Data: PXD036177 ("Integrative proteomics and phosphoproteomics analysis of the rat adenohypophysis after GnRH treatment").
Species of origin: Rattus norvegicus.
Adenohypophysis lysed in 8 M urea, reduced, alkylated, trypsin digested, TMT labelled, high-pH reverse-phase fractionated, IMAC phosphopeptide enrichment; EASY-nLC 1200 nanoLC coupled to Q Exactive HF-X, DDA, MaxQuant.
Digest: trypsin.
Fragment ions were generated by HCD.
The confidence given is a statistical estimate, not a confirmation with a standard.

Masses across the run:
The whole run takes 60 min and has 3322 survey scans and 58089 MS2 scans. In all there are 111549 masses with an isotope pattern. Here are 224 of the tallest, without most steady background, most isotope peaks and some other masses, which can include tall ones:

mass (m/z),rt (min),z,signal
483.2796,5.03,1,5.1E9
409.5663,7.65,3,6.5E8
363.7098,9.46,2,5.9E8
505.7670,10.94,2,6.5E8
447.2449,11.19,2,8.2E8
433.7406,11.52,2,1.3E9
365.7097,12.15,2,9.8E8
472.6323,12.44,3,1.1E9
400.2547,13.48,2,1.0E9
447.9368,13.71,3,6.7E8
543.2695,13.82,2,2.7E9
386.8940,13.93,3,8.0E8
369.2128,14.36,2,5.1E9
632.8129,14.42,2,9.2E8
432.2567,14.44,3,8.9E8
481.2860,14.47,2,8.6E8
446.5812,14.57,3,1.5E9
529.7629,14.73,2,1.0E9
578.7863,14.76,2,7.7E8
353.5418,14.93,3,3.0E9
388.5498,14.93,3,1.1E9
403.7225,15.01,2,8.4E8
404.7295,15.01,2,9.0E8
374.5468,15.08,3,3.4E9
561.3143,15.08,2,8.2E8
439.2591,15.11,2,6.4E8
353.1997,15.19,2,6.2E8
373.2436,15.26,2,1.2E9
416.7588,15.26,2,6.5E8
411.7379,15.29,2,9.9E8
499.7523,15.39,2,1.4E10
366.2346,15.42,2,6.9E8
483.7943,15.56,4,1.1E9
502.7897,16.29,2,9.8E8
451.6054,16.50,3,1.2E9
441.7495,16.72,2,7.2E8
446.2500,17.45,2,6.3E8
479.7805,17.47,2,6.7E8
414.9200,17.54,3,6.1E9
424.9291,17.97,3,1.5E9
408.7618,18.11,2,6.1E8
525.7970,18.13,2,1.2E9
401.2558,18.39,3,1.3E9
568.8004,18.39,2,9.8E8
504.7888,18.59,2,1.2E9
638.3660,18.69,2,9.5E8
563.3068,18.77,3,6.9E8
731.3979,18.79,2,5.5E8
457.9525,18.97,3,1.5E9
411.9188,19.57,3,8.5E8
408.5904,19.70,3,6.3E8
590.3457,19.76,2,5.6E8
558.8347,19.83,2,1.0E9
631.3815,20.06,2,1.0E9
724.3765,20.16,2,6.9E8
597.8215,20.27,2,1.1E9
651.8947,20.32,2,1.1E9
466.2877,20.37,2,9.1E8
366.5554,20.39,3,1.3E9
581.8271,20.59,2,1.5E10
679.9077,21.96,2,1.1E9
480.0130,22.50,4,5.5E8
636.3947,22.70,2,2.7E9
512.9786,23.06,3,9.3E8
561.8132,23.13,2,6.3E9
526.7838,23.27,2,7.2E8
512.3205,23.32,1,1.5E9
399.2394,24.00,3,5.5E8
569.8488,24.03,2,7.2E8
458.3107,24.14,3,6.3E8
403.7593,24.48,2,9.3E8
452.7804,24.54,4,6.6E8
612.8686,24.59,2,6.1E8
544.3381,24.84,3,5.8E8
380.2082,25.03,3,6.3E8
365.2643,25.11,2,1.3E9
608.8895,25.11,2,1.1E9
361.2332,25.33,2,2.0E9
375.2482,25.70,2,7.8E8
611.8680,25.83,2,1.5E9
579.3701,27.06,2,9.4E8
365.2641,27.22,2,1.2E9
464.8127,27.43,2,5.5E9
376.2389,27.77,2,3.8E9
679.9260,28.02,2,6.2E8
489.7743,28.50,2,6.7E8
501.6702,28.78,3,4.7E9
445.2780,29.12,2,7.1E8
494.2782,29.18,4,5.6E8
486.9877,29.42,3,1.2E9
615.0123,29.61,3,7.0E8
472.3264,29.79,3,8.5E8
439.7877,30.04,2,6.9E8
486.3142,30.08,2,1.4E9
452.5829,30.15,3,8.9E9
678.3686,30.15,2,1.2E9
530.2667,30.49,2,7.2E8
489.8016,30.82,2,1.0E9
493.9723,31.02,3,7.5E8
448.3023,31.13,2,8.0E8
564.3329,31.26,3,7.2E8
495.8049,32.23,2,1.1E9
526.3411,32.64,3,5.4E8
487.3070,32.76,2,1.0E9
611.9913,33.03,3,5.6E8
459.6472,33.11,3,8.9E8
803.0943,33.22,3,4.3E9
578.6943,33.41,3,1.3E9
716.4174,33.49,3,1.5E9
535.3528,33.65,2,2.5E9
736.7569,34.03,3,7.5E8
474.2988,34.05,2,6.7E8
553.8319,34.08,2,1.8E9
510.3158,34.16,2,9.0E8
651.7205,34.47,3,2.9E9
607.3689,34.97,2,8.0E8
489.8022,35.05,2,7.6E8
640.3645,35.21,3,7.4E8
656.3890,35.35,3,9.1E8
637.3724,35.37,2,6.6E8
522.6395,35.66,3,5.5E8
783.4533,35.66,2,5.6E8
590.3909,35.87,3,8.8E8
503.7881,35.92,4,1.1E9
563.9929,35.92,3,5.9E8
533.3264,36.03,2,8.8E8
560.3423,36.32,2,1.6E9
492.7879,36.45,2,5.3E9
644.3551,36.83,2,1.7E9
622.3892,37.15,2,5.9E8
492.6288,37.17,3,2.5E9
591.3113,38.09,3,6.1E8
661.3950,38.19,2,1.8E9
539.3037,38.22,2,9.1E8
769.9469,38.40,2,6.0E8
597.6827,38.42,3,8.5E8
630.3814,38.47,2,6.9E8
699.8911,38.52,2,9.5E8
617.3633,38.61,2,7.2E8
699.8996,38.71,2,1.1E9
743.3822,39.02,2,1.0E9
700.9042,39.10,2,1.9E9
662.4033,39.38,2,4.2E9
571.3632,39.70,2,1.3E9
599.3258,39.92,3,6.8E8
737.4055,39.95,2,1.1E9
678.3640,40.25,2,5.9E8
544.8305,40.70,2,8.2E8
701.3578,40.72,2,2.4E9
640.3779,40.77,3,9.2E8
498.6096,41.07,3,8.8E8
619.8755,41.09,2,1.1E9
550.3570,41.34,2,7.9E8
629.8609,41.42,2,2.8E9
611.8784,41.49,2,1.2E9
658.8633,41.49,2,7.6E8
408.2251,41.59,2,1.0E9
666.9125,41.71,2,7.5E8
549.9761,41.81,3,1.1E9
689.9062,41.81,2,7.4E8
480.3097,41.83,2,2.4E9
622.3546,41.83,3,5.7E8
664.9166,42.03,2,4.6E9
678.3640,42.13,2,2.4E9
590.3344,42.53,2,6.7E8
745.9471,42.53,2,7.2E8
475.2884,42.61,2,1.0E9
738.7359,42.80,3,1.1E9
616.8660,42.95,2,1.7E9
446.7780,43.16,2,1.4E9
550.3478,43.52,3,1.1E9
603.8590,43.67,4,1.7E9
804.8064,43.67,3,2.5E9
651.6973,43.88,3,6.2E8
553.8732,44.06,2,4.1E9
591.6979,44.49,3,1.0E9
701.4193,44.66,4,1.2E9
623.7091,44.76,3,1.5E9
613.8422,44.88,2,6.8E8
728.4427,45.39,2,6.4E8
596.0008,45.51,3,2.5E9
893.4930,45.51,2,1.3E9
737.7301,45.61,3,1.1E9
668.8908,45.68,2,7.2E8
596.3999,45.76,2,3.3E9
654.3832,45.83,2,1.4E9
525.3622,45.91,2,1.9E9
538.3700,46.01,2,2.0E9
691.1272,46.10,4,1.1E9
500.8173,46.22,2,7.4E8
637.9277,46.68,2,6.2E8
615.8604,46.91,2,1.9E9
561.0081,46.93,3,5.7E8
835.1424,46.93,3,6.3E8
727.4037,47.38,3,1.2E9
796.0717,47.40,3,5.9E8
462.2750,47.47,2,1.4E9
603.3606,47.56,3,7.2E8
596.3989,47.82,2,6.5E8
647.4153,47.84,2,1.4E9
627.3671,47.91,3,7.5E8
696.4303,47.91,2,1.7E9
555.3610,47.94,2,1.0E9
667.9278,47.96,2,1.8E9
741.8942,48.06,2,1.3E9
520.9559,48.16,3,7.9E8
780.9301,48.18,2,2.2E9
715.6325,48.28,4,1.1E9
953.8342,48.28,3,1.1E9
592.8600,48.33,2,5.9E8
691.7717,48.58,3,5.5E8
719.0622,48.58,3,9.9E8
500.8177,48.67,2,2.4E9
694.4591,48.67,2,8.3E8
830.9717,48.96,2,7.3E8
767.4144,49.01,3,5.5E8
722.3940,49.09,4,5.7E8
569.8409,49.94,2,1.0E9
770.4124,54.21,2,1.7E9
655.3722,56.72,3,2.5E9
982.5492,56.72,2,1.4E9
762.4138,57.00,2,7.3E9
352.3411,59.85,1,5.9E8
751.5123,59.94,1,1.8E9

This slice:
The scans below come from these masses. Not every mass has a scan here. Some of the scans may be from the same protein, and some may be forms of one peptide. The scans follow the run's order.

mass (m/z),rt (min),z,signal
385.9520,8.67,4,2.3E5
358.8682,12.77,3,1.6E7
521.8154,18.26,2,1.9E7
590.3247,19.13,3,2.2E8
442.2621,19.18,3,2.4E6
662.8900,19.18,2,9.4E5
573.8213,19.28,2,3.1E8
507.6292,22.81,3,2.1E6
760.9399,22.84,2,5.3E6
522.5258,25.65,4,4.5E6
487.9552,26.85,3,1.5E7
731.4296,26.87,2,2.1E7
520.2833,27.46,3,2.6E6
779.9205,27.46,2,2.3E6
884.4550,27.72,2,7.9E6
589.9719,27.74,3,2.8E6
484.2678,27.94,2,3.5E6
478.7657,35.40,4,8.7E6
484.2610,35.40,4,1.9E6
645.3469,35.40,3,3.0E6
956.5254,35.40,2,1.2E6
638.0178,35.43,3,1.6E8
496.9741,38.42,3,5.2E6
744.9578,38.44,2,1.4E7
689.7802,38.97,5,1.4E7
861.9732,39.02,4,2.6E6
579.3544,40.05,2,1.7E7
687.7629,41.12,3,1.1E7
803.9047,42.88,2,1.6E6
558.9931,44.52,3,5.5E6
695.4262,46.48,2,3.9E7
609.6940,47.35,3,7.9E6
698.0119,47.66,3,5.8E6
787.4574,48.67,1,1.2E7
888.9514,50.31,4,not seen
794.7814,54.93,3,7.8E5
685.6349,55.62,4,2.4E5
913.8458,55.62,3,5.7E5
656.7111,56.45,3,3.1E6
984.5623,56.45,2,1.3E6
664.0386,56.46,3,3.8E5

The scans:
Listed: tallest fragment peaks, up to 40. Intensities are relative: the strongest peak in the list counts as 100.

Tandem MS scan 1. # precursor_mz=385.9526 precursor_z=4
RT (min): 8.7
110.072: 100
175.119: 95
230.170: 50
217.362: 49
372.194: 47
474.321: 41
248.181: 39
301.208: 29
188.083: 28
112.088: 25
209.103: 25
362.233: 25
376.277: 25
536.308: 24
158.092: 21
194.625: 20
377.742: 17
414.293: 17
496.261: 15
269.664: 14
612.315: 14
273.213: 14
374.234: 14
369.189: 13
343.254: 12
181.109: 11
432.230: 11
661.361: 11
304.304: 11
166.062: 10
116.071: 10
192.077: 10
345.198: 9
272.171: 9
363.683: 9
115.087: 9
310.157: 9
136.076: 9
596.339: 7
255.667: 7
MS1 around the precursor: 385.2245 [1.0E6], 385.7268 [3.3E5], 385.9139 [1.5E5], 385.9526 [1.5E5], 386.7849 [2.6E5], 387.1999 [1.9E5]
Top hit: [TMT6plex]-LAC[Carbamidomethyl]SHPEEGRR
P(correct): 0.99
Protein: Neuron-specific vesicular protein calcyon (Caly, P58821)
Interpreted peaks: 110.072 [Imm-H] | 175.119 [y1] | 230.170 [cleaved tag] | 372.194 [y6²⁺] | 112.088 [Imm-R-NH3] | 158.092 [y1-NH3] | 194.625 [y3²⁺] | 414.293 [b2] | 343.254 [b1] | 661.361 [b4] | 363.683 [y6-NH3²⁺]

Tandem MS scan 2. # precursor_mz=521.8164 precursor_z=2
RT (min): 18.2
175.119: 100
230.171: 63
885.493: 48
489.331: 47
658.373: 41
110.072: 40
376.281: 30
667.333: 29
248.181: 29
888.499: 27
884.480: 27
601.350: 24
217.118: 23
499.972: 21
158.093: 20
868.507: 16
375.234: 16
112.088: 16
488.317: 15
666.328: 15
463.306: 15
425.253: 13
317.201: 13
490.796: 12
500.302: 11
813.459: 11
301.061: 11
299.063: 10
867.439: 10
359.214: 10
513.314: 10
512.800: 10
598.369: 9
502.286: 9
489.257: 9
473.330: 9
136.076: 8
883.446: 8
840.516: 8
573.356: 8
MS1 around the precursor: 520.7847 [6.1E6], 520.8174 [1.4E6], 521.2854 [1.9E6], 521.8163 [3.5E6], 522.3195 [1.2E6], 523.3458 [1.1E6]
Top hit: [TMT6plex]-SQGVGPIR
P(correct): 0.99
Protein: Golgi-associated PDZ and coiled-coil motif-containing protein (Gopc, A0A8I5ZTW6)
Interpreted peaks: 175.119 [y1] | 230.171 [cleaved tag] | 658.373 [b5] | 601.350 [b4] | 158.093 [y1-NH3] | 868.507 [b7] | 112.088 [Imm-R-NH3] | 425.253 [y4-NH3] | 317.201 [b1] | 598.369 [y6] | 502.286 [b3] | 840.516 [a7] | 573.356 [a4]

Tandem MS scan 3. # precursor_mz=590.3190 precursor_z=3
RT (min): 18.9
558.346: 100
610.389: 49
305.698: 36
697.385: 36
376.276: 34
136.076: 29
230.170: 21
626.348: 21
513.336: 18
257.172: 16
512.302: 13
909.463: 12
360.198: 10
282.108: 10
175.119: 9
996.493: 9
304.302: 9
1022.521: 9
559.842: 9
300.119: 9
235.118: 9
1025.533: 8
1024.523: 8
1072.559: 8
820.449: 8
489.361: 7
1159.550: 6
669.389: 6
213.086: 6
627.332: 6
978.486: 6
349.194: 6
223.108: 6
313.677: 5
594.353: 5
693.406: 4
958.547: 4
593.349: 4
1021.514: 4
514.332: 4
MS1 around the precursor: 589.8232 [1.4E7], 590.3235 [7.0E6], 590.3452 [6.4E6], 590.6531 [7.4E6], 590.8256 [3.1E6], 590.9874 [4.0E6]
Top hit: [TMT6plex]-GPQNAPDSYPHK[TMT6plex]
P(correct): 0.99
Protein: Pleiotropic regulator 1 (Plrg1, Q9WUC8)
Interpreted peaks: 610.389 [y3] | 305.698 [y3²⁺] | 697.385 [b5] | 376.276 [y1] | 136.076 [Imm-Y] | 230.170 [cleaved tag] | 626.348 [b4] | 513.336 [y2] | 257.172 [y2²⁺] | 512.302 [b3] | 909.463 [b7] | 282.108 [int PDS-H2O] | 996.493 [b8] | 300.119 [int PDS] | 235.118 [int PH] | 1072.559 [y7] | 1159.550 [b9] | 669.389 [a5] | 213.086 [int PD] | 978.486 [b8-H2O]

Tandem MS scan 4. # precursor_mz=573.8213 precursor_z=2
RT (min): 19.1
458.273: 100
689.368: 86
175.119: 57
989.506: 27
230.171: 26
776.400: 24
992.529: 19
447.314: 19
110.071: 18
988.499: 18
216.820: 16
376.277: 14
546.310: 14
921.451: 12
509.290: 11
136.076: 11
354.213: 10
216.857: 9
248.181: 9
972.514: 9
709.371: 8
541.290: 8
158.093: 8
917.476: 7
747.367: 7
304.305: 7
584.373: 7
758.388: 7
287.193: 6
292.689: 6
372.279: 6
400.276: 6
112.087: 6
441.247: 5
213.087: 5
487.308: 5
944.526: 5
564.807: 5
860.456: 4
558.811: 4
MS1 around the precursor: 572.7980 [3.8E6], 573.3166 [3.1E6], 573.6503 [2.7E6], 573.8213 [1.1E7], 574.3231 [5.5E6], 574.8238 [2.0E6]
Top hit: [TMT6plex]-GLSSDSPVR
P(correct): 0.99
Protein: CDGSH iron-sulfur domain-containing protein 1 (Cisd1, B0K020)
Interpreted peaks: 458.273 [y4] | 689.368 [b5] | 175.119 [y1] | 230.171 [cleaved tag] | 776.400 [b6] | 354.213 [y3-NH3] | 972.514 [b8] | 158.093 [y1-NH3] | 747.367 [y7] | 758.388 [b6-H2O] | 287.193 [b1] | 372.279 [a2] | 400.276 [b2] | 112.087 [Imm-R-NH3] | 441.247 [y4-NH3] | 487.308 [b3] | 944.526 [a8] | 860.456 [y8]

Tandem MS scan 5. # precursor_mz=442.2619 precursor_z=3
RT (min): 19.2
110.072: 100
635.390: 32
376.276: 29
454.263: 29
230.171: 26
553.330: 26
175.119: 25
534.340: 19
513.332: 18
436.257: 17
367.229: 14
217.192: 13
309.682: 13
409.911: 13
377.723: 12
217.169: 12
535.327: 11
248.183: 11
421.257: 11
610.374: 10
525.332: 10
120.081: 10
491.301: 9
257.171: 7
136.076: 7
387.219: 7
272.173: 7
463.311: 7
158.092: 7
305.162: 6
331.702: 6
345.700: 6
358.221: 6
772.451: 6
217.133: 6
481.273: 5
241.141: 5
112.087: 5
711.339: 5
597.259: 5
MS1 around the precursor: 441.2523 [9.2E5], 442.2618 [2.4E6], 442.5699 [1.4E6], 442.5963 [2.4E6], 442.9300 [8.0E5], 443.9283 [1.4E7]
Top hit: [TMT6plex]-HSVHTLVFR
P(correct): 0.99
Protein: Pleiotropic regulator 1 (Plrg1, Q9WUC8)
Interpreted peaks: 110.072 [Imm-H] | 635.390 [y5] | 454.263 [b2] | 230.171 [cleaved tag] | 553.330 [b3] | 175.119 [y1] | 534.340 [y4] | 436.257 [y7²⁺] | 367.229 [b1] | 309.682 [y5-NH3²⁺] | 377.723 [y6-H2O²⁺] | 535.327 [b3-H2O] | 421.257 [y3] | 525.332 [a3] | 120.081 [Imm-F] | 387.219 [b5-H2O²⁺] | 158.092 [y1-NH3] | 305.162 [y2-NH3] | 345.700 [b4²⁺] | 772.451 [y6] | 112.087 [Imm-R-NH3]

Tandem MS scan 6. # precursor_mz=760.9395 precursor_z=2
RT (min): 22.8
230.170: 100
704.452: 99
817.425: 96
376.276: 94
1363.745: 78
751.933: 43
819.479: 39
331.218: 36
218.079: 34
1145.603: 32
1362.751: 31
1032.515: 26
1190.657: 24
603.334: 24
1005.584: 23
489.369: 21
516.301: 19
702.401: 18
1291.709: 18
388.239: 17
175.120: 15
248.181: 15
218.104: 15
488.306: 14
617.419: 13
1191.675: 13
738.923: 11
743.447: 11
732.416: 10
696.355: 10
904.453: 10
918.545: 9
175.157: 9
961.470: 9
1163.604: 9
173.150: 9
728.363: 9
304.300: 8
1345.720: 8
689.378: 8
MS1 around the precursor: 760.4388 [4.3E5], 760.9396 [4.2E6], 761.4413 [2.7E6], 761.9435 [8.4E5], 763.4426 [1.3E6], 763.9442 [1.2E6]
Top hit: [TMT6plex]-TGQSVDSGAIK[TMT6plex]
P(correct): 0.99
Protein: Golgi-associated PDZ and coiled-coil motif-containing protein (Gopc, A0A8I5ZTW6)
Interpreted peaks: 230.170 [cleaved tag] | 704.452 [y5] | 817.425 [b6] | 376.276 [y1] | 751.933 [p-H2O²⁺] | 819.479 [y6] | 331.218 [b1] | 1145.603 [b10] | 1032.515 [b9] | 1190.657 [y10] | 603.334 [b4] | 1005.584 [y8] | 516.301 [b3] | 702.401 [b5] | 388.239 [b2] | 488.306 [a3] | 617.419 [y4] | 904.453 [b7] | 918.545 [y7] | 961.470 [b8]

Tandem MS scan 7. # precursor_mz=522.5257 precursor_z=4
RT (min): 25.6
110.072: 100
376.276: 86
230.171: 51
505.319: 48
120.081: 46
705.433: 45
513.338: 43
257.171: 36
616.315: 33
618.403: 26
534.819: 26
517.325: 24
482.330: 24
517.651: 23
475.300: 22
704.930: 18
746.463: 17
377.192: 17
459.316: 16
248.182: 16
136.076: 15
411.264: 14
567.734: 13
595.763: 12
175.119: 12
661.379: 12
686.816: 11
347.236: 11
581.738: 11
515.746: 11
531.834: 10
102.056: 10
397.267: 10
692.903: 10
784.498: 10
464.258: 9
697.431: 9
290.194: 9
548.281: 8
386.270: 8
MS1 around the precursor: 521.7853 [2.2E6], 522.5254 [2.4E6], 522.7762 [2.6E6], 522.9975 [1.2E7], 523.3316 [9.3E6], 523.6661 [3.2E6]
Top hit: [TMT6plex]-AGEEHYNC[Carbamidomethyl]ISALHK[TMT6plex]
P(correct): 0.99
Protein: ATPase WRNIP1 (Wrnip1, Q8CG07)
Interpreted peaks: 110.072 [Imm-H] | 376.276 [y1] | 230.171 [cleaved tag] | 513.338 [y2] | 257.171 [y2²⁺] | 616.315 [b4] | 377.192 [b5²⁺] | 136.076 [Imm-Y] | 595.763 [b8²⁺] | 686.816 [b10-H2O²⁺] | 515.746 [b7²⁺] | 102.056 [Imm-E] | 784.498 [y5]

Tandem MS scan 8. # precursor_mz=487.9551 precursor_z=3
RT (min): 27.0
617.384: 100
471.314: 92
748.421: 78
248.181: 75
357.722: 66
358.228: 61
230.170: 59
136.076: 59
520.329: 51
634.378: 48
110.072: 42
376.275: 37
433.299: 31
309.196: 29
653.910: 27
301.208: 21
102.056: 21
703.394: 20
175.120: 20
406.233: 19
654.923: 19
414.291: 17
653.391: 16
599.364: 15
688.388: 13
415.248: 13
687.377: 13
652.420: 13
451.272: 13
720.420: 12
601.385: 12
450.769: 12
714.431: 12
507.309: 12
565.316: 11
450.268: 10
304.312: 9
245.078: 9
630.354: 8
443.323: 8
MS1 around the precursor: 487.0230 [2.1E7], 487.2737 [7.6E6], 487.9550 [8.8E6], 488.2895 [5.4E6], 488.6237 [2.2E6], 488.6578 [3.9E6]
Top hit: [TMT6plex]-QIYNPPSGK[TMT6plex]
P(correct): 0.99
Protein: Apoptosis inhibitor 5 (Api5, B1WC49)
Interpreted peaks: 617.384 [y4] | 471.314 [b2] | 748.421 [b4] | 357.722 [y5²⁺] | 358.228 [b1] | 230.170 [cleaved tag] | 136.076 [Imm-Y] | 520.329 [y3] | 634.378 [b3] | 376.275 [y1] | 433.299 [y2] | 309.196 [y4²⁺] | 406.233 [y6-NH3²⁺] | 714.431 [y5] | 443.323 [a2]

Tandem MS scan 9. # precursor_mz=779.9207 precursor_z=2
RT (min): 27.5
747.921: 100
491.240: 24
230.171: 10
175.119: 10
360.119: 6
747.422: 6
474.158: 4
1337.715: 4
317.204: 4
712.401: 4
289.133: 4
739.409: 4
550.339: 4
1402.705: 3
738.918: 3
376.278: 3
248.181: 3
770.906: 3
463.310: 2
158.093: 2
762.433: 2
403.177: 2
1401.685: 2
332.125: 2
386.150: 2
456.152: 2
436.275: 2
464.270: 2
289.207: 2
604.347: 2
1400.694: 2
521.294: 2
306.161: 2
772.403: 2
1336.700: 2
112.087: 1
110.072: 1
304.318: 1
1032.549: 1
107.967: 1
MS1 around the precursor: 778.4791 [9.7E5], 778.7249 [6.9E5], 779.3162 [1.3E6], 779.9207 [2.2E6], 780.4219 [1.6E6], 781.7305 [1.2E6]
Top hit: [TMT6plex]-SFGGGM[Oxidation]NLSSK[TMT6plex]
P(correct): 0.90
Protein: Mitochondrial-processing peptidase subunit beta (Pmpcb, Q03346)
Interpreted peaks: 747.921 [p-CH4SO²⁺] | 230.171 [cleaved tag] | 317.204 [b1] | 550.339 [y3] | 376.278 [y1] | 463.310 [y2] | 436.275 [a2] | 464.270 [b2] | 289.207 [a1] | 521.294 [b3]

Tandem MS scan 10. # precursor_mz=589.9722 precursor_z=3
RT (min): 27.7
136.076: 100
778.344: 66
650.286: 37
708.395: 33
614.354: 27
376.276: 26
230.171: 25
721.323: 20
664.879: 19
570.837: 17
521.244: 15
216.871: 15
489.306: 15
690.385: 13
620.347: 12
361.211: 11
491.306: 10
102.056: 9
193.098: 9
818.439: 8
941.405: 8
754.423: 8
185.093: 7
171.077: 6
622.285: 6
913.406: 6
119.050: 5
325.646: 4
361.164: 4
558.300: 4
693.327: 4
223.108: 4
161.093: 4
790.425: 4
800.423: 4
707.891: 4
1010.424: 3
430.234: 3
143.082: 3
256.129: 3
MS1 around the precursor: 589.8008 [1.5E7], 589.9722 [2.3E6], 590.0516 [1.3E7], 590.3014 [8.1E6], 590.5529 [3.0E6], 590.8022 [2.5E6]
Top hit: [Acetyl]-AAAGSAAVSGAGTPVAGPTGR
P(correct): 0.90
Protein: SNARE-associated protein Snapin (Snapin, P60192)
Interpreted peaks: 754.423 [y8] | 185.093 [b2] | 558.300 [y6] | 256.129 [b3]
Likely co-fragmented peptide: [TMT6plex]-MC[Carbamidomethyl]EAGYSTSYK[TMT6plex]EDK[TMT6plex] [z=4] - 376.276 [y1] | 491.306 [y2] | 521.244 [b2] | 620.347 [y3] | 650.286 [b3] | 721.323 [b4] | 778.344 [b5] | 941.405 [b6]

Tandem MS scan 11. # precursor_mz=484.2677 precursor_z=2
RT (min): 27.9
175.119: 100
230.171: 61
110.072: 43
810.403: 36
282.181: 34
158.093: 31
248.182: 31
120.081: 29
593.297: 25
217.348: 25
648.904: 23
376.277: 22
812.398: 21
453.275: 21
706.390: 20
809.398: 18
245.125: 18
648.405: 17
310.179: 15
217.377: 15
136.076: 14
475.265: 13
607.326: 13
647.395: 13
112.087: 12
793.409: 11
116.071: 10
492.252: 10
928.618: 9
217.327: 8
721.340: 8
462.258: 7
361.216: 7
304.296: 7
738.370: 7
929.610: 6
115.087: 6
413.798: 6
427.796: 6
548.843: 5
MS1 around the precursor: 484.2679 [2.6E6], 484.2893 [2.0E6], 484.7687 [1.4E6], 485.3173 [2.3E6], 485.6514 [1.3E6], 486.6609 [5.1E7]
Top hit: no reliable match

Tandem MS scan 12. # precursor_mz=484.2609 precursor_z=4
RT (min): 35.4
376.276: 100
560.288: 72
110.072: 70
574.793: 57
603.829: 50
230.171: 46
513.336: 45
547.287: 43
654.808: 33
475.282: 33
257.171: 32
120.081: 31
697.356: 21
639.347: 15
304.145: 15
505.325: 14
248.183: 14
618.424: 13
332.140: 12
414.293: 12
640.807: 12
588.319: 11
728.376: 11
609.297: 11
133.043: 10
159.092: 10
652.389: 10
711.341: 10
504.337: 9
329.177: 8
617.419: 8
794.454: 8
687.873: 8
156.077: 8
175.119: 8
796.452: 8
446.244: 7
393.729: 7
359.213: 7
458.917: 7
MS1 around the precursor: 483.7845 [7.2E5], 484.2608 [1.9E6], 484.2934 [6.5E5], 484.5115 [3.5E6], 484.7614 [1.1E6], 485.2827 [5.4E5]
Top hit: [TMT6plex]-ESNPALGIDC[Carbamidomethyl]LHK[TMT6plex] + a sodium ion in place of a proton (+21.982 Da) (site open)
P(correct): 0.90
Protein: T-complex protein 1 subunit epsilon (Cct5, Q68FQ0)
Interpreted peaks: 376.276 [y1] | 560.288 [b3] | 110.072 [Imm-H] | 603.829 [y8²⁺] | 230.171 [cleaved tag] | 513.336 [y2] | 547.287 [y7²⁺] | 257.171 [y2²⁺] | 639.347 [y9²⁺] | 728.376 [b5] | 133.043 [Imm-C(cam)] | 687.873 [y10²⁺] | 446.244 [b2] | 393.729 [y4²⁺] | 359.213 [b1] | 458.917 [y10³⁺]

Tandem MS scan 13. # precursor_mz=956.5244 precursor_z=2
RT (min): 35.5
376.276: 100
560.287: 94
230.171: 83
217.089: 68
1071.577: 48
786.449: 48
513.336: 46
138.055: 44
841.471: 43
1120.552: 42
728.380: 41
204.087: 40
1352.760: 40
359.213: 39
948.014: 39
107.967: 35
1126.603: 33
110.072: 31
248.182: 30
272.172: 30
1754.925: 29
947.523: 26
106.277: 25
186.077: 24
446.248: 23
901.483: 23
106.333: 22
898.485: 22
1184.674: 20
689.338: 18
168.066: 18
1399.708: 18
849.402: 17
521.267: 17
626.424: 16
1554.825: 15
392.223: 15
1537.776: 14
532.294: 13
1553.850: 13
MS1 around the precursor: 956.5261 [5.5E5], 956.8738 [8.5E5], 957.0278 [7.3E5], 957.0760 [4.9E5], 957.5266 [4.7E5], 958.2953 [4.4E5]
Compared with scan 12, this peptide measures about 21.98 Da lighter. Recurring here: that scan's b1, b2, b3, b5, y1 and y2.
Top hit: [TMT6plex]-ESNPALGIDC[Carbamidomethyl]LHK[TMT6plex]
P(correct): 0.99
Protein: T-complex protein 1 subunit epsilon (Cct5, Q68FQ0)
Interpreted peaks: 376.276 [y1] | 560.287 [b3] | 230.171 [cleaved tag] | 1071.577 [y7] | 786.449 [y4] | 513.336 [y2] | 841.471 [b6] | 728.380 [b5] | 1352.760 [y10] | 359.213 [b1] | 948.014 [p-NH3²⁺] | 1126.603 [b9] | 110.072 [Imm-H] | 947.523 [p-H2O²⁺] | 446.248 [b2] | 901.483 [y5] | 898.485 [b7] | 1184.674 [y8] | 1399.708 [b11] | 626.424 [y3] | 532.294 [a3] | 1553.850 [y12]

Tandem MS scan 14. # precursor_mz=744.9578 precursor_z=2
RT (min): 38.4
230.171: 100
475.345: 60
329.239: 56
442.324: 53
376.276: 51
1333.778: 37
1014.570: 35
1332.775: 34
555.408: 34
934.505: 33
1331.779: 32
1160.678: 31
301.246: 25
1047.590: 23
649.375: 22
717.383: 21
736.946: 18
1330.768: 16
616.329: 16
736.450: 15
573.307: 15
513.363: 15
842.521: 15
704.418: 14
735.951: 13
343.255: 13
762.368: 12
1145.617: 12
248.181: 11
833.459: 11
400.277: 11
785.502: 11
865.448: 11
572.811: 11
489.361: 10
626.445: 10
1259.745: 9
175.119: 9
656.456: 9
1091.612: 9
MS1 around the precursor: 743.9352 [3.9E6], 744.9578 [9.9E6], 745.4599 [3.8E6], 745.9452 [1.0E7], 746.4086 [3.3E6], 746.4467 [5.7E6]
Top hit: [TMT6plex]-VLITENDVK[TMT6plex]
P(correct): 0.99
Protein: ATPase WRNIP1 (Wrnip1, Q8CG07)
Interpreted peaks: 230.171 [cleaved tag] | 475.345 [y2] | 329.239 [b1] | 442.324 [b2] | 376.276 [y1] | 1014.570 [b7] | 555.408 [b3] | 934.505 [y6] | 1160.678 [y8] | 301.246 [a1] | 1047.590 [y7] | 736.946 [p-NH3²⁺ M+1] | 736.450 [p-NH3²⁺] | 704.418 [y4] | 735.951 [p-H2O²⁺] | 833.459 [y5] | 785.502 [b5] | 656.456 [b4]
Likely co-fragmented peptide: [TMT6plex]-GILLTDGSEK[TMT6plex] [z=2] - 400.277 [b2] | 513.363 [b3] | 626.445 [b4] | 649.375 [y4] | 842.521 [b6] | 865.448 [y6] | 1091.612 [y8]

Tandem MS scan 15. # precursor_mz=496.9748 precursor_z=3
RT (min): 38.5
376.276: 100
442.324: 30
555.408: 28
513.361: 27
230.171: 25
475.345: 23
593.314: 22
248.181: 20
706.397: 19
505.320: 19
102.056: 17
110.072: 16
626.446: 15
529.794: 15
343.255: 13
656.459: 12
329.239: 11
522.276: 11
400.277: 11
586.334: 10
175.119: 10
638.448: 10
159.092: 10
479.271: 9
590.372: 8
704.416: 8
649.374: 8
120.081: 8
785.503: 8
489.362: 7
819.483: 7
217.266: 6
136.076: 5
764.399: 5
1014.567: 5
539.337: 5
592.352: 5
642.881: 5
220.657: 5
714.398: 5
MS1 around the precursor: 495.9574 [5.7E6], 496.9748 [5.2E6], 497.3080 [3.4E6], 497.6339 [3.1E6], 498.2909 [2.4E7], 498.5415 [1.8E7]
The same neutral mass as scan 14, at another charge and at about the same time. The peaks in common include that scan's b2, b3, b4, b5, b7, y1, y2 and y4.
Top hit: [TMT6plex]-VLITENDVK[TMT6plex]
P(correct): 0.99
Protein: ATPase WRNIP1 (Wrnip1, Q8CG07)
Interpreted peaks: 376.276 [y1] | 442.324 [b2] | 555.408 [b3] | 230.171 [cleaved tag] | 475.345 [y2] | 102.056 [Imm-E] | 656.459 [b4] | 329.239 [b1] | 638.448 [b4-H2O] | 590.372 [y3] | 704.416 [y4] | 785.503 [b5] | 1014.567 [b7]

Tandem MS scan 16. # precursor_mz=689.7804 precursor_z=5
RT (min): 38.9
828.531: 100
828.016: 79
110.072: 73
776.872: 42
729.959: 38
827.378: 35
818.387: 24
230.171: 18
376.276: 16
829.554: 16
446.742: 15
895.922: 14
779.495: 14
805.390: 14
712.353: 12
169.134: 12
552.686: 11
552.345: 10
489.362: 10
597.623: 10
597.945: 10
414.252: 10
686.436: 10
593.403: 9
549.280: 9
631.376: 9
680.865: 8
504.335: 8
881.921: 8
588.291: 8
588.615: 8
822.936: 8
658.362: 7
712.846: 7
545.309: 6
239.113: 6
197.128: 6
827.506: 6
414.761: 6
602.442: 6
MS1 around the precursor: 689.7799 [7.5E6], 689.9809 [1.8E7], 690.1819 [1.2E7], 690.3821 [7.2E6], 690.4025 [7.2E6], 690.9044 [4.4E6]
Top hit: [TMT6plex]-VYREDETATEETHPVSWK[TMT6plex]PEIIK[TMT6plex]
P(correct): 0.99
Protein: Pleiotropic regulator 1 (Plrg1, Q9WUC8)
Interpreted peaks: 828.531 [y5] | 828.016 [y10²⁺] | 110.072 [Imm-H] | 776.872 [b11²⁺] | 729.959 [y8²⁺] | 827.378 [b12²⁺] | 818.387 [b12-H2O²⁺] | 230.171 [cleaved tag] | 376.276 [y1] | 446.742 [b5²⁺] | 895.922 [b13²⁺] | 779.495 [y9²⁺] | 712.353 [b10²⁺] | 169.134 [int PV-CO] | 552.345 [y10³⁺] | 489.362 [y2] | 597.623 [b13³⁺] | 686.436 [y7²⁺] | 593.403 [y6²⁺] | 631.376 [b3-NH3] | 588.291 [b8-H2O²⁺] | 239.113 [int TH] | 197.128 [int PV] | 602.442 [y3]

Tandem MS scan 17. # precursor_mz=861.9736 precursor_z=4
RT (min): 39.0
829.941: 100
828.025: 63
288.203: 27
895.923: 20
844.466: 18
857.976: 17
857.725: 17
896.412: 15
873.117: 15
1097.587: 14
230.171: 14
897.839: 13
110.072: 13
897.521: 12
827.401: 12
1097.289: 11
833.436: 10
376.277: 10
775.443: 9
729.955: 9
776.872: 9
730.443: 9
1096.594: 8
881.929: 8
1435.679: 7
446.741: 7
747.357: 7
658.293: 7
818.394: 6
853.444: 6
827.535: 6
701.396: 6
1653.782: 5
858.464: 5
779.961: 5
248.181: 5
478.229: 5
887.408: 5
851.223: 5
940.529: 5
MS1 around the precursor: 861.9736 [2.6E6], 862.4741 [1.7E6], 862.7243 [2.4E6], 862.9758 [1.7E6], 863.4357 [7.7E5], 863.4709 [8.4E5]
Same neutral mass as scan 16, in a different charge state and at about the same time. Recurring here: scan 16's b5²⁺, b11²⁺, b13²⁺, y1, y8²⁺ and y10²⁺.
Top hit: [TMT6plex]-VYREDETATEETHPVSWK[TMT6plex]PEIIK[TMT6plex]
P(correct): 0.90
Protein: Pleiotropic regulator 1 (Plrg1, Q9WUC8)
Interpreted peaks: 828.025 [y10²⁺] | 895.923 [b13²⁺] | 857.976 [p-NH3⁴⁺ M+1] | 857.725 [p-NH3⁴⁺] | 873.117 [b18³⁺] | 230.171 [cleaved tag] | 110.072 [Imm-H] | 827.401 [b12²⁺] | 376.277 [y1] | 729.955 [y8²⁺] | 776.872 [b11²⁺] | 730.443 [int VSWK[TMT6plex]] | 446.741 [b5²⁺] | 818.394 [b12-H2O²⁺] | 1653.782 [b12] | 887.408 [b13-NH3²⁺]

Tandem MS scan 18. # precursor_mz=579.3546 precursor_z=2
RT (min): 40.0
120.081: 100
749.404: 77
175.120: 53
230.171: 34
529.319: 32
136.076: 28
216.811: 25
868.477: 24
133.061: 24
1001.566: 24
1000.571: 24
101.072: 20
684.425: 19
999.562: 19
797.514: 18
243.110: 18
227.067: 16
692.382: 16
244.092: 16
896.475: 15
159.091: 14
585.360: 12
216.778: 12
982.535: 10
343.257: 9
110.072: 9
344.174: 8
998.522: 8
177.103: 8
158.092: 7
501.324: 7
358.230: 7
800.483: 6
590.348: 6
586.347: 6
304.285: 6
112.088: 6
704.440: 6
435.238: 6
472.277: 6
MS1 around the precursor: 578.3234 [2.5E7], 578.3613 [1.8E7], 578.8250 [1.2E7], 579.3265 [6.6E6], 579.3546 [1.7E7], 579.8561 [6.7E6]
Top hit: [TMT6plex]-QNIVLWR
P(correct): 0.99
Protein: Vacuole membrane protein 1 (Vmp1, Q91ZQ0)
Interpreted peaks: 175.120 [y1] | 230.171 [cleaved tag] | 101.072 [Imm-Q] | 684.425 [b4] | 797.514 [b5] | 159.091 [Imm-W] | 585.360 [b3] | 344.174 [y2-NH3] | 158.092 [y1-NH3] | 358.230 [b1] | 800.483 [y6] | 112.088 [Imm-R-NH3] | 472.277 [b2]

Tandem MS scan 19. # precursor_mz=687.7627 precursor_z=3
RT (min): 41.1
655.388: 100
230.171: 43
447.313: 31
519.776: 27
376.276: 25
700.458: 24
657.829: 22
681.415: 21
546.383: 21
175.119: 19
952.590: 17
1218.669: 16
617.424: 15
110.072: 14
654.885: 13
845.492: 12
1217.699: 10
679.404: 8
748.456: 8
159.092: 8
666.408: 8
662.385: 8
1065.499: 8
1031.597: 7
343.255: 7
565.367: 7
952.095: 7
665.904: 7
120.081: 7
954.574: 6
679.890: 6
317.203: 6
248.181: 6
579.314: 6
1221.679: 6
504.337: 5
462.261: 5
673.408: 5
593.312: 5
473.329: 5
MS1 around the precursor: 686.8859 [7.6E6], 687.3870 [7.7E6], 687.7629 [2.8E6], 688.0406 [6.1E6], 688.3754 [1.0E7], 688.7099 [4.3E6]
Top hit: [TMT6plex]-STVTLSWK[TMT6plex]PVQK[TMT6plex]
P(correct): 0.90
Protein: Apoptosis inhibitor 5 (Api5, B1WC49)
Interpreted peaks: 230.171 [cleaved tag] | 376.276 [y1] | 700.458 [y4] | 681.415 [b8²⁺] | 159.092 [Imm-W] | 317.203 [b1] | 504.337 [y2]
Likely co-fragmented peptide: [TMT6plex]-VHVTQEDFEMAVAK[TMT6plex] [z=3] - 447.313 [y2] | 546.383 [y3] | 565.367 [b3] | 617.424 [y4] | 748.456 [y5]

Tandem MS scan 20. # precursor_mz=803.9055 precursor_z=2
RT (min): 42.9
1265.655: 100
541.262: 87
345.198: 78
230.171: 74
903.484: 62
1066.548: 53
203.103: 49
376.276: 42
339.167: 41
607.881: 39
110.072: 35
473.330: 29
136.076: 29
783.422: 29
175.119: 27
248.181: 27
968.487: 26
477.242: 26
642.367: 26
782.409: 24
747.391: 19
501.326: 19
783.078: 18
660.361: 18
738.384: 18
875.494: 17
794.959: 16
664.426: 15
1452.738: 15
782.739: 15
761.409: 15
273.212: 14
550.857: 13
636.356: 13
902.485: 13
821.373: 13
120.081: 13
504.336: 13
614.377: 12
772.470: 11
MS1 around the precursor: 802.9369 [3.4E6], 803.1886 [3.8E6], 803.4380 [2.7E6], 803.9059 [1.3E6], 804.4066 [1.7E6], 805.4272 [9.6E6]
Top hit: [TMT6plex]-AMLDSGVYPPGSPS
P(correct): 0.75
Protein: SNARE-associated protein Snapin (Snapin, P60192), if the peptide is right
Interpreted peaks: 541.262 [y6] | 230.171 [cleaved tag] | 903.484 [b7] | 1066.548 [b8] | 203.103 [y2] | 339.167 [int PPGS] | 136.076 [Imm-Y] | 747.391 [b5] | 660.361 [b4] | 875.494 [a7] | 273.212 [a1]

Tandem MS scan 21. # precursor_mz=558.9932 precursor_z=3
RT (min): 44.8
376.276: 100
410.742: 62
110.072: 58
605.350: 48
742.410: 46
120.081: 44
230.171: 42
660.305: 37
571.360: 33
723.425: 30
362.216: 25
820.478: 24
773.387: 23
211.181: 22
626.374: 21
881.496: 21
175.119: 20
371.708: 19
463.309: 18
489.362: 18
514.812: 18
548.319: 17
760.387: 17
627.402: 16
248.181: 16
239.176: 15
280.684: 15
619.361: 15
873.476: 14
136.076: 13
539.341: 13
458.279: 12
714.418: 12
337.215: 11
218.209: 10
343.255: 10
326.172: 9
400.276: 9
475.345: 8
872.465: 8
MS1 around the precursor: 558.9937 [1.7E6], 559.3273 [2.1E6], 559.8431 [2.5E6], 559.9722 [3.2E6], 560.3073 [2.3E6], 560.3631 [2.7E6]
Top hit: [TMT6plex]-DLFHIPPSYK[TMT6plex]
P(correct): 0.98
Protein: Apoptosis inhibitor 5 (Api5, B1WC49)
Interpreted peaks: 376.276 [y1] | 410.742 [y5²⁺] | 110.072 [Imm-H] | 605.350 [b3] | 742.410 [b4] | 120.081 [Imm-F] | 230.171 [cleaved tag] | 723.425 [y4] | 362.216 [y4²⁺] | 820.478 [y5] | 626.374 [y3] | 371.708 [b4²⁺] | 136.076 [Imm-Y] | 539.341 [y2] | 458.279 [b2] | 714.418 [a4]

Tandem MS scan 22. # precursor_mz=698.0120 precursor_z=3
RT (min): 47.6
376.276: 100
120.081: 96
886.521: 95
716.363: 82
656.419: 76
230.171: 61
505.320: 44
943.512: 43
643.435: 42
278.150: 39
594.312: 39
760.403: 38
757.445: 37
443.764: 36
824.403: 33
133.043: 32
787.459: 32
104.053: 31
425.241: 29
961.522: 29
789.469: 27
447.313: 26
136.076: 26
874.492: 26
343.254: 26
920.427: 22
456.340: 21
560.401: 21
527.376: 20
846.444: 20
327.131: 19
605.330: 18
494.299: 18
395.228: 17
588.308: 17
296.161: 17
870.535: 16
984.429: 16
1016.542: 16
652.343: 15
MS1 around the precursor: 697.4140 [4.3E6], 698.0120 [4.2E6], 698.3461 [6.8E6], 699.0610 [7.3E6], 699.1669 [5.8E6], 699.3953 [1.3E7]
Top hit: [TMT6plex]-LLAEMSSFC[Carbamidomethyl]GDM[Oxidation]EK[TMT6plex]
P(correct): 0.99
Protein: Apoptosis inhibitor 5 (Api5, B1WC49)
Interpreted peaks: 376.276 [y1] | 120.081 [Imm-F] | 656.419 [b4] | 230.171 [cleaved tag] | 505.320 [y2] | 943.512 [b7-H2O] | 760.403 [y5-CH4SO] | 824.403 [y5] | 133.043 [Imm-C(cam)] | 787.459 [b5] | 104.053 [Imm-M] | 961.522 [b7] | 874.492 [b6] | 343.254 [b1] | 456.340 [b2] | 527.376 [b3] | 984.429 [y6]

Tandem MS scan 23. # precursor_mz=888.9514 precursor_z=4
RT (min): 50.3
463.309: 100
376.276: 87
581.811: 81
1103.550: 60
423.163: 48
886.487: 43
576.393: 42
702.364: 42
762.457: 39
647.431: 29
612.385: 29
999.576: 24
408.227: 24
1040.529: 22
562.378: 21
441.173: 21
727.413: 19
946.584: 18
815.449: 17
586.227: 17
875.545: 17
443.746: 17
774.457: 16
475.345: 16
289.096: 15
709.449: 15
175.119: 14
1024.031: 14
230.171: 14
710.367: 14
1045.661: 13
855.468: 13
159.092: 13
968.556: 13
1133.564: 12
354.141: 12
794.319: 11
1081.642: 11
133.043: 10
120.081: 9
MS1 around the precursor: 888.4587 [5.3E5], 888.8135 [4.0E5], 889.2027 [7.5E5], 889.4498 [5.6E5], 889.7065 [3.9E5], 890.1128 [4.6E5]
Top hit: [TMT6plex]-ETGANLAIC[Carbamidomethyl]QWGFDDEANHLLLQN[Deamidated]GLPAVR
P(correct): 0.90
Protein: T-complex protein 1 subunit epsilon (Cct5, Q68FQ0)
Interpreted peaks: 886.487 [b7] | 702.364 [b5] | 612.385 [y6] | 999.576 [b8] | 1040.529 [y19²⁺] | 727.413 [y7] | 815.449 [b6] | 175.119 [y1] | 230.171 [cleaved tag] | 855.468 [y8] | 159.092 [Imm-W] | 968.556 [y9] | 1133.564 [y20²⁺] | 1081.642 [y10] | 133.043 [Imm-C(cam)] | 120.081 [Imm-F]

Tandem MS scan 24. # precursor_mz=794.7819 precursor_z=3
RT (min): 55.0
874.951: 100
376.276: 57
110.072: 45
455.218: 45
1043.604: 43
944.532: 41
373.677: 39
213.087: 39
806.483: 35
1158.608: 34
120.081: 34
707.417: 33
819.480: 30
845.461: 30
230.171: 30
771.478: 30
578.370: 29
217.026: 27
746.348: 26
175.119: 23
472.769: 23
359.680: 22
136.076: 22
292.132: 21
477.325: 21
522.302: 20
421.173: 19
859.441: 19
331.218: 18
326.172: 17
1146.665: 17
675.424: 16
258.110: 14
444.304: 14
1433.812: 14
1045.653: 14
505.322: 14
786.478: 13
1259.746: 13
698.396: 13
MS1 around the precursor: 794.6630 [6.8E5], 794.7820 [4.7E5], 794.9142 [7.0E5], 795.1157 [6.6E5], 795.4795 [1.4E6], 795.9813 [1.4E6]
Top hit: [TMT6plex]-ELPEFVVYQEIVETTK[TMT6plex]
P(correct): 0.99
Protein: DEAH-box helicase 37 (Dhx37, A0ABK0LZ73)
Interpreted peaks: 376.276 [y1] | 1043.604 [b7] | 944.532 [b6] | 806.483 [y5] | 120.081 [Imm-F] | 707.417 [y4] | 845.461 [b5] | 230.171 [cleaved tag] | 578.370 [y3] | 136.076 [Imm-Y] | 477.325 [y2] | 421.173 [int YQE] | 331.218 [a1] | 444.304 [a2] | 698.396 [b4]
Likely co-fragmented peptide: [TMT6plex]-TIFLDLIELQR [z=2] - 175.119 [y1] | 771.478 [y6] | 819.480 [b5] | 1045.653 [b7] | 1259.746 [y10]

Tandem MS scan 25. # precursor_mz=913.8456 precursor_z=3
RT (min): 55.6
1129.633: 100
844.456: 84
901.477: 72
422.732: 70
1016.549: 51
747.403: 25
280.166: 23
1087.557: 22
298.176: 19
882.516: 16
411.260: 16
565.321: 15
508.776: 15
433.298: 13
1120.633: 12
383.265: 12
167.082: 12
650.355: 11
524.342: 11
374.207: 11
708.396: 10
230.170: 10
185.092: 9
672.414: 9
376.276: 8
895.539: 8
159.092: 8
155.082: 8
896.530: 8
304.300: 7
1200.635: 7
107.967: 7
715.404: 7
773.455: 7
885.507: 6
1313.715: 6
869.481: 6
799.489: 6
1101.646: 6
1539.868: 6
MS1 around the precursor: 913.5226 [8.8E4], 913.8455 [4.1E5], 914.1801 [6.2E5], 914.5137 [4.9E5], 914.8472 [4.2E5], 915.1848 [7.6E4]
Top hit: [TMT6plex]-SLLETNEIPSLILWGPPGC[Carbamidomethyl]GK[TMT6plex]
P(correct): 0.99
Protein: ATPase WRNIP1 (Wrnip1, Q8CG07)
Interpreted peaks: 1129.633 [b8] | 844.456 [y6] | 901.477 [y7] | 422.732 [y6²⁺] | 1016.549 [b7] | 747.403 [y5] | 280.166 [int IPS-H2O] | 1087.557 [y8] | 298.176 [int IPS] | 411.260 [int IPSL] | 433.298 [y2] | 167.082 [int PS-H2O] | 650.355 [y4] | 524.342 [int PSLIL] | 374.207 [y5²⁺] | 230.170 [cleaved tag] | 185.092 [int PS] | 672.414 [b4] | 376.276 [y1] | 159.092 [Imm-W] | 155.082 [int GP] | 1200.635 [y9] | 773.455 [b5] | 1313.715 [b10]

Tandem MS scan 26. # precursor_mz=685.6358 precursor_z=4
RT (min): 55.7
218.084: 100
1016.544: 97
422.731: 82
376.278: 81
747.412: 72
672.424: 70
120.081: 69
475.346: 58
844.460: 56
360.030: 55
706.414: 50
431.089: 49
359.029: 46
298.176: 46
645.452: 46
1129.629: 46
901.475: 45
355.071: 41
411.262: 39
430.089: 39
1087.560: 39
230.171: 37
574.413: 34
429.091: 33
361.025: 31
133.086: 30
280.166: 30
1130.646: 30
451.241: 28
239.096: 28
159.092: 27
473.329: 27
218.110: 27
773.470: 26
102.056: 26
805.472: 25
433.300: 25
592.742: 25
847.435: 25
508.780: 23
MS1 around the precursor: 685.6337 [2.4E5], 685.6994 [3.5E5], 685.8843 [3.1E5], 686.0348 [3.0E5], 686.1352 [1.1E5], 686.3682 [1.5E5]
The same neutral mass as scan 25, at another charge and at about the same time. Recurring here: scan 25's b8, y1, y2, y5, y6, y6²⁺, y7 and y8.
Top hit: [TMT6plex]-SLLETNEIPSLILWGPPGC[Carbamidomethyl]GK[TMT6plex]
P(correct): 0.99
Protein: ATPase WRNIP1 (Wrnip1, Q8CG07)
Interpreted peaks: 1016.544 [b7] | 422.731 [y6²⁺] | 376.278 [y1] | 747.412 [y5] | 672.424 [b4] | 844.460 [y6] | 298.176 [int IPS] | 1129.629 [b8] | 901.475 [y7] | 411.262 [int IPSL] | 1087.560 [y8] | 230.171 [cleaved tag] | 280.166 [int IPS-H2O] | 451.241 [y7²⁺] | 159.092 [Imm-W] | 773.470 [b5] | 102.056 [Imm-E] | 433.300 [y2]

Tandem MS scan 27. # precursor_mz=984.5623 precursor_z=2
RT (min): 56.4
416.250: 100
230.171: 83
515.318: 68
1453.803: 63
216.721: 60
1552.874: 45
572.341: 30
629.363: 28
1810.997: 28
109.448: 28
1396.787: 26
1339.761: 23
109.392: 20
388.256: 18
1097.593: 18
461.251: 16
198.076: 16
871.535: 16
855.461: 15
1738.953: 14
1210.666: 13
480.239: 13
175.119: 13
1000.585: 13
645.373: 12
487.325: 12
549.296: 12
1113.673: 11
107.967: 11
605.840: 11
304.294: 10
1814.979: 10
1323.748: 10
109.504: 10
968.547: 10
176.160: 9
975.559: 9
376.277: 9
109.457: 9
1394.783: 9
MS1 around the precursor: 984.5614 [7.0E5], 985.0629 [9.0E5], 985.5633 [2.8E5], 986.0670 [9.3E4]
Top hit: [TMT6plex]-WVGGPEIELIAIATGGR
P(correct): 0.99
Protein: T-complex protein 1 subunit epsilon (Cct5, Q68FQ0)
Interpreted peaks: 416.250 [b1] | 230.171 [cleaved tag] | 515.318 [b2] | 1453.803 [y15] | 1552.874 [y16] | 572.341 [b3] | 629.363 [b4] | 1396.787 [y14] | 1339.761 [y13] | 388.256 [a1] | 1097.593 [b8] | 461.251 [y5] | 871.535 [y9] | 855.461 [b6] | 1210.666 [b9] | 175.119 [y1] | 1000.585 [y10] | 645.373 [y7] | 487.325 [a2] | 1113.673 [y11] | 1323.748 [b10] | 968.547 [b7] | 975.559 [p-H2O²⁺] | 1394.783 [b11]

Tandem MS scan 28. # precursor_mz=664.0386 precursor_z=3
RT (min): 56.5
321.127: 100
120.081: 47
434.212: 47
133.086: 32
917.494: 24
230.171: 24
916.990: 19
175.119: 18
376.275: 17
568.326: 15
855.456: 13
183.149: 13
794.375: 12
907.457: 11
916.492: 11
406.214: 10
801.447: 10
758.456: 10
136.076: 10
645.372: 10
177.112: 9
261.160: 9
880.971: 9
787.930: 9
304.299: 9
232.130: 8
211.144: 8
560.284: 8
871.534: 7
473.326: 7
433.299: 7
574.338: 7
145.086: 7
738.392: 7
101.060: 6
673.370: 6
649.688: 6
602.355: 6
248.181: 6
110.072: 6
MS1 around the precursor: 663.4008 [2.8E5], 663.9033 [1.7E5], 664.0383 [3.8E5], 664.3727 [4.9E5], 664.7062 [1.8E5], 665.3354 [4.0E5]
Against scan 27, the neutral mass is about 21.98 Da heavier. Shared peaks include scan 27's b6, y1, y7 and y9.
Top hit: [TMT6plex]-WVGGPEIELIAIATGGR and a sodium ion in place of a proton (+21.982 Da), position not fixed by the fragments
P(correct): 0.90
Protein: T-complex protein 1 subunit epsilon (Cct5, Q68FQ0)
Interpreted peaks: 230.171 [cleaved tag] | 175.119 [y1] | 568.326 [y11²⁺] | 855.456 [b6] | 758.456 [y8] | 645.372 [y7] | 787.930 [y16²⁺] | 871.534 [y9] | 574.338 [y6] | 145.086 [y3²⁺] | 738.392 [y15²⁺]

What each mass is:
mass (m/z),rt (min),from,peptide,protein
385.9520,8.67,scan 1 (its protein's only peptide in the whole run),[TMT6plex]-LAC[Carbamidomethyl]SHPEEGRR,Caly (rests on one peptide)
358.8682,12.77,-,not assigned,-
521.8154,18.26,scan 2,[TMT6plex]-SQGVGPIR,Gopc
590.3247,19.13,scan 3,[TMT6plex]-GPQNAPDSYPHK[TMT6plex],Plrg1
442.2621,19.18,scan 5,[TMT6plex]-HSVHTLVFR,Plrg1
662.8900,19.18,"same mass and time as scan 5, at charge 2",[TMT6plex]-HSVHTLVFR,Plrg1
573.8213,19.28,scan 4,[TMT6plex]-GLSSDSPVR,Cisd1
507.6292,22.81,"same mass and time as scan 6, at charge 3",[TMT6plex]-TGQSVDSGAIK[TMT6plex],Gopc
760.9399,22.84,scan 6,[TMT6plex]-TGQSVDSGAIK[TMT6plex],Gopc
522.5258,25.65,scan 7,[TMT6plex]-AGEEHYNC[Carbamidomethyl]ISALHK[TMT6plex],Wrnip1
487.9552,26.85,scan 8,[TMT6plex]-QIYNPPSGK[TMT6plex],Api5
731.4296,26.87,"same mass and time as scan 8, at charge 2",[TMT6plex]-QIYNPPSGK[TMT6plex],Api5
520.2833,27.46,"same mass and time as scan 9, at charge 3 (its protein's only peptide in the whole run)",[TMT6plex]-SFGGGM[Oxidation]NLSSK[TMT6plex],Pmpcb (rests on one peptide)
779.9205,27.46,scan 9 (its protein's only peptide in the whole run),[TMT6plex]-SFGGGM[Oxidation]NLSSK[TMT6plex],Pmpcb (rests on one peptide)
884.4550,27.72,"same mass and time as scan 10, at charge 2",[Acetyl]-AAAGSAAVSGAGTPVAGPTGR,Snapin
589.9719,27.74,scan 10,[Acetyl]-AAAGSAAVSGAGTPVAGPTGR,Snapin
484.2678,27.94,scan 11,not assigned,-
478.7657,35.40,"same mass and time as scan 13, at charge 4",[TMT6plex]-ESNPALGIDC[Carbamidomethyl]LHK[TMT6plex],Cct5
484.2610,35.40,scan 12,[TMT6plex]-ESNPALGIDC[Carbamidomethyl]LHK[TMT6plex] + a sodium ion in place of a proton (+21.982 Da) (site open),Cct5
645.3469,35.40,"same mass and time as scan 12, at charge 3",[TMT6plex]-ESNPALGIDC[Carbamidomethyl]LHK[TMT6plex] + a sodium ion in place of a proton (+21.982 Da) (site open),Cct5
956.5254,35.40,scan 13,[TMT6plex]-ESNPALGIDC[Carbamidomethyl]LHK[TMT6plex],Cct5
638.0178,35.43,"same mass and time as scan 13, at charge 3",[TMT6plex]-ESNPALGIDC[Carbamidomethyl]LHK[TMT6plex],Cct5
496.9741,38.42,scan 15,[TMT6plex]-VLITENDVK[TMT6plex],Wrnip1
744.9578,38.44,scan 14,[TMT6plex]-VLITENDVK[TMT6plex],Wrnip1
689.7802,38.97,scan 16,[TMT6plex]-VYREDETATEETHPVSWK[TMT6plex]PEIIK[TMT6plex],Plrg1
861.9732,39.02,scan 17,[TMT6plex]-VYREDETATEETHPVSWK[TMT6plex]PEIIK[TMT6plex],Plrg1
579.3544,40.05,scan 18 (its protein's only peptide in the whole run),[TMT6plex]-QNIVLWR,Vmp1 (rests on one peptide)
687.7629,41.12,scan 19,[TMT6plex]-STVTLSWK[TMT6plex]PVQK[TMT6plex],Api5
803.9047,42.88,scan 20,[TMT6plex]-AMLDSGVYPPGSPS (uncertain),"Snapin, if the peptide is right"
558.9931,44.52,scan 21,[TMT6plex]-DLFHIPPSYK[TMT6plex],Api5
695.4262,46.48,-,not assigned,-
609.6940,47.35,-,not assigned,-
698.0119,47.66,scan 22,[TMT6plex]-LLAEMSSFC[Carbamidomethyl]GDM[Oxidation]EK[TMT6plex],Api5
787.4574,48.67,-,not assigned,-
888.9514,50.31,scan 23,[TMT6plex]-ETGANLAIC[Carbamidomethyl]QWGFDDEANHLLLQN[Deamidated]GLPAVR,Cct5
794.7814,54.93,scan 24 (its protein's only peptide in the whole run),[TMT6plex]-ELPEFVVYQEIVETTK[TMT6plex],Dhx37 (rests on one peptide)
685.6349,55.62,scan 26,[TMT6plex]-SLLETNEIPSLILWGPPGC[Carbamidomethyl]GK[TMT6plex],Wrnip1
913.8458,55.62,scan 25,[TMT6plex]-SLLETNEIPSLILWGPPGC[Carbamidomethyl]GK[TMT6plex],Wrnip1
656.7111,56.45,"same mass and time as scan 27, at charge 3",[TMT6plex]-WVGGPEIELIAIATGGR,Cct5
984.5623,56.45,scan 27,[TMT6plex]-WVGGPEIELIAIATGGR,Cct5
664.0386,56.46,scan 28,"[TMT6plex]-WVGGPEIELIAIATGGR and a sodium ion in place of a proton (+21.982 Da), position not fixed by the fragments",Cct5

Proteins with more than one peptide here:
- Scans 2 and 6: 2 peptides of Golgi-associated PDZ and coiled-coil motif-containing protein (Gopc, A0A8I5ZTW6). These scans cover residues 138-148 and 281-288 of its 463 residues.
- Scans 3, 5, 16 and 17: 3 peptides of Pleiotropic regulator 1 (Plrg1, Q9WUC8). These scans cover residues 8-16, 69-80 and 488-510 of its 514 residues.
- Scans 7, 14, 15, 25 and 26: 3 peptides of ATPase WRNIP1 (Wrnip1, Q8CG07). These scans cover residues 249-269, 469-477 and 490-503 of its 660 residues.
- Scans 8, 19, 21 and 22: 4 peptides of Apoptosis inhibitor 5 (Api5, B1WC49). These scans cover residues 289-302, 427-448 and 479-487 of its 524 residues.
- Scans 12, 13, 23, 27 and 28: 3 peptides of T-complex protein 1 subunit epsilon (Cct5, Q68FQ0). These scans cover residues 294-340 and 484-496 of its 541 residues.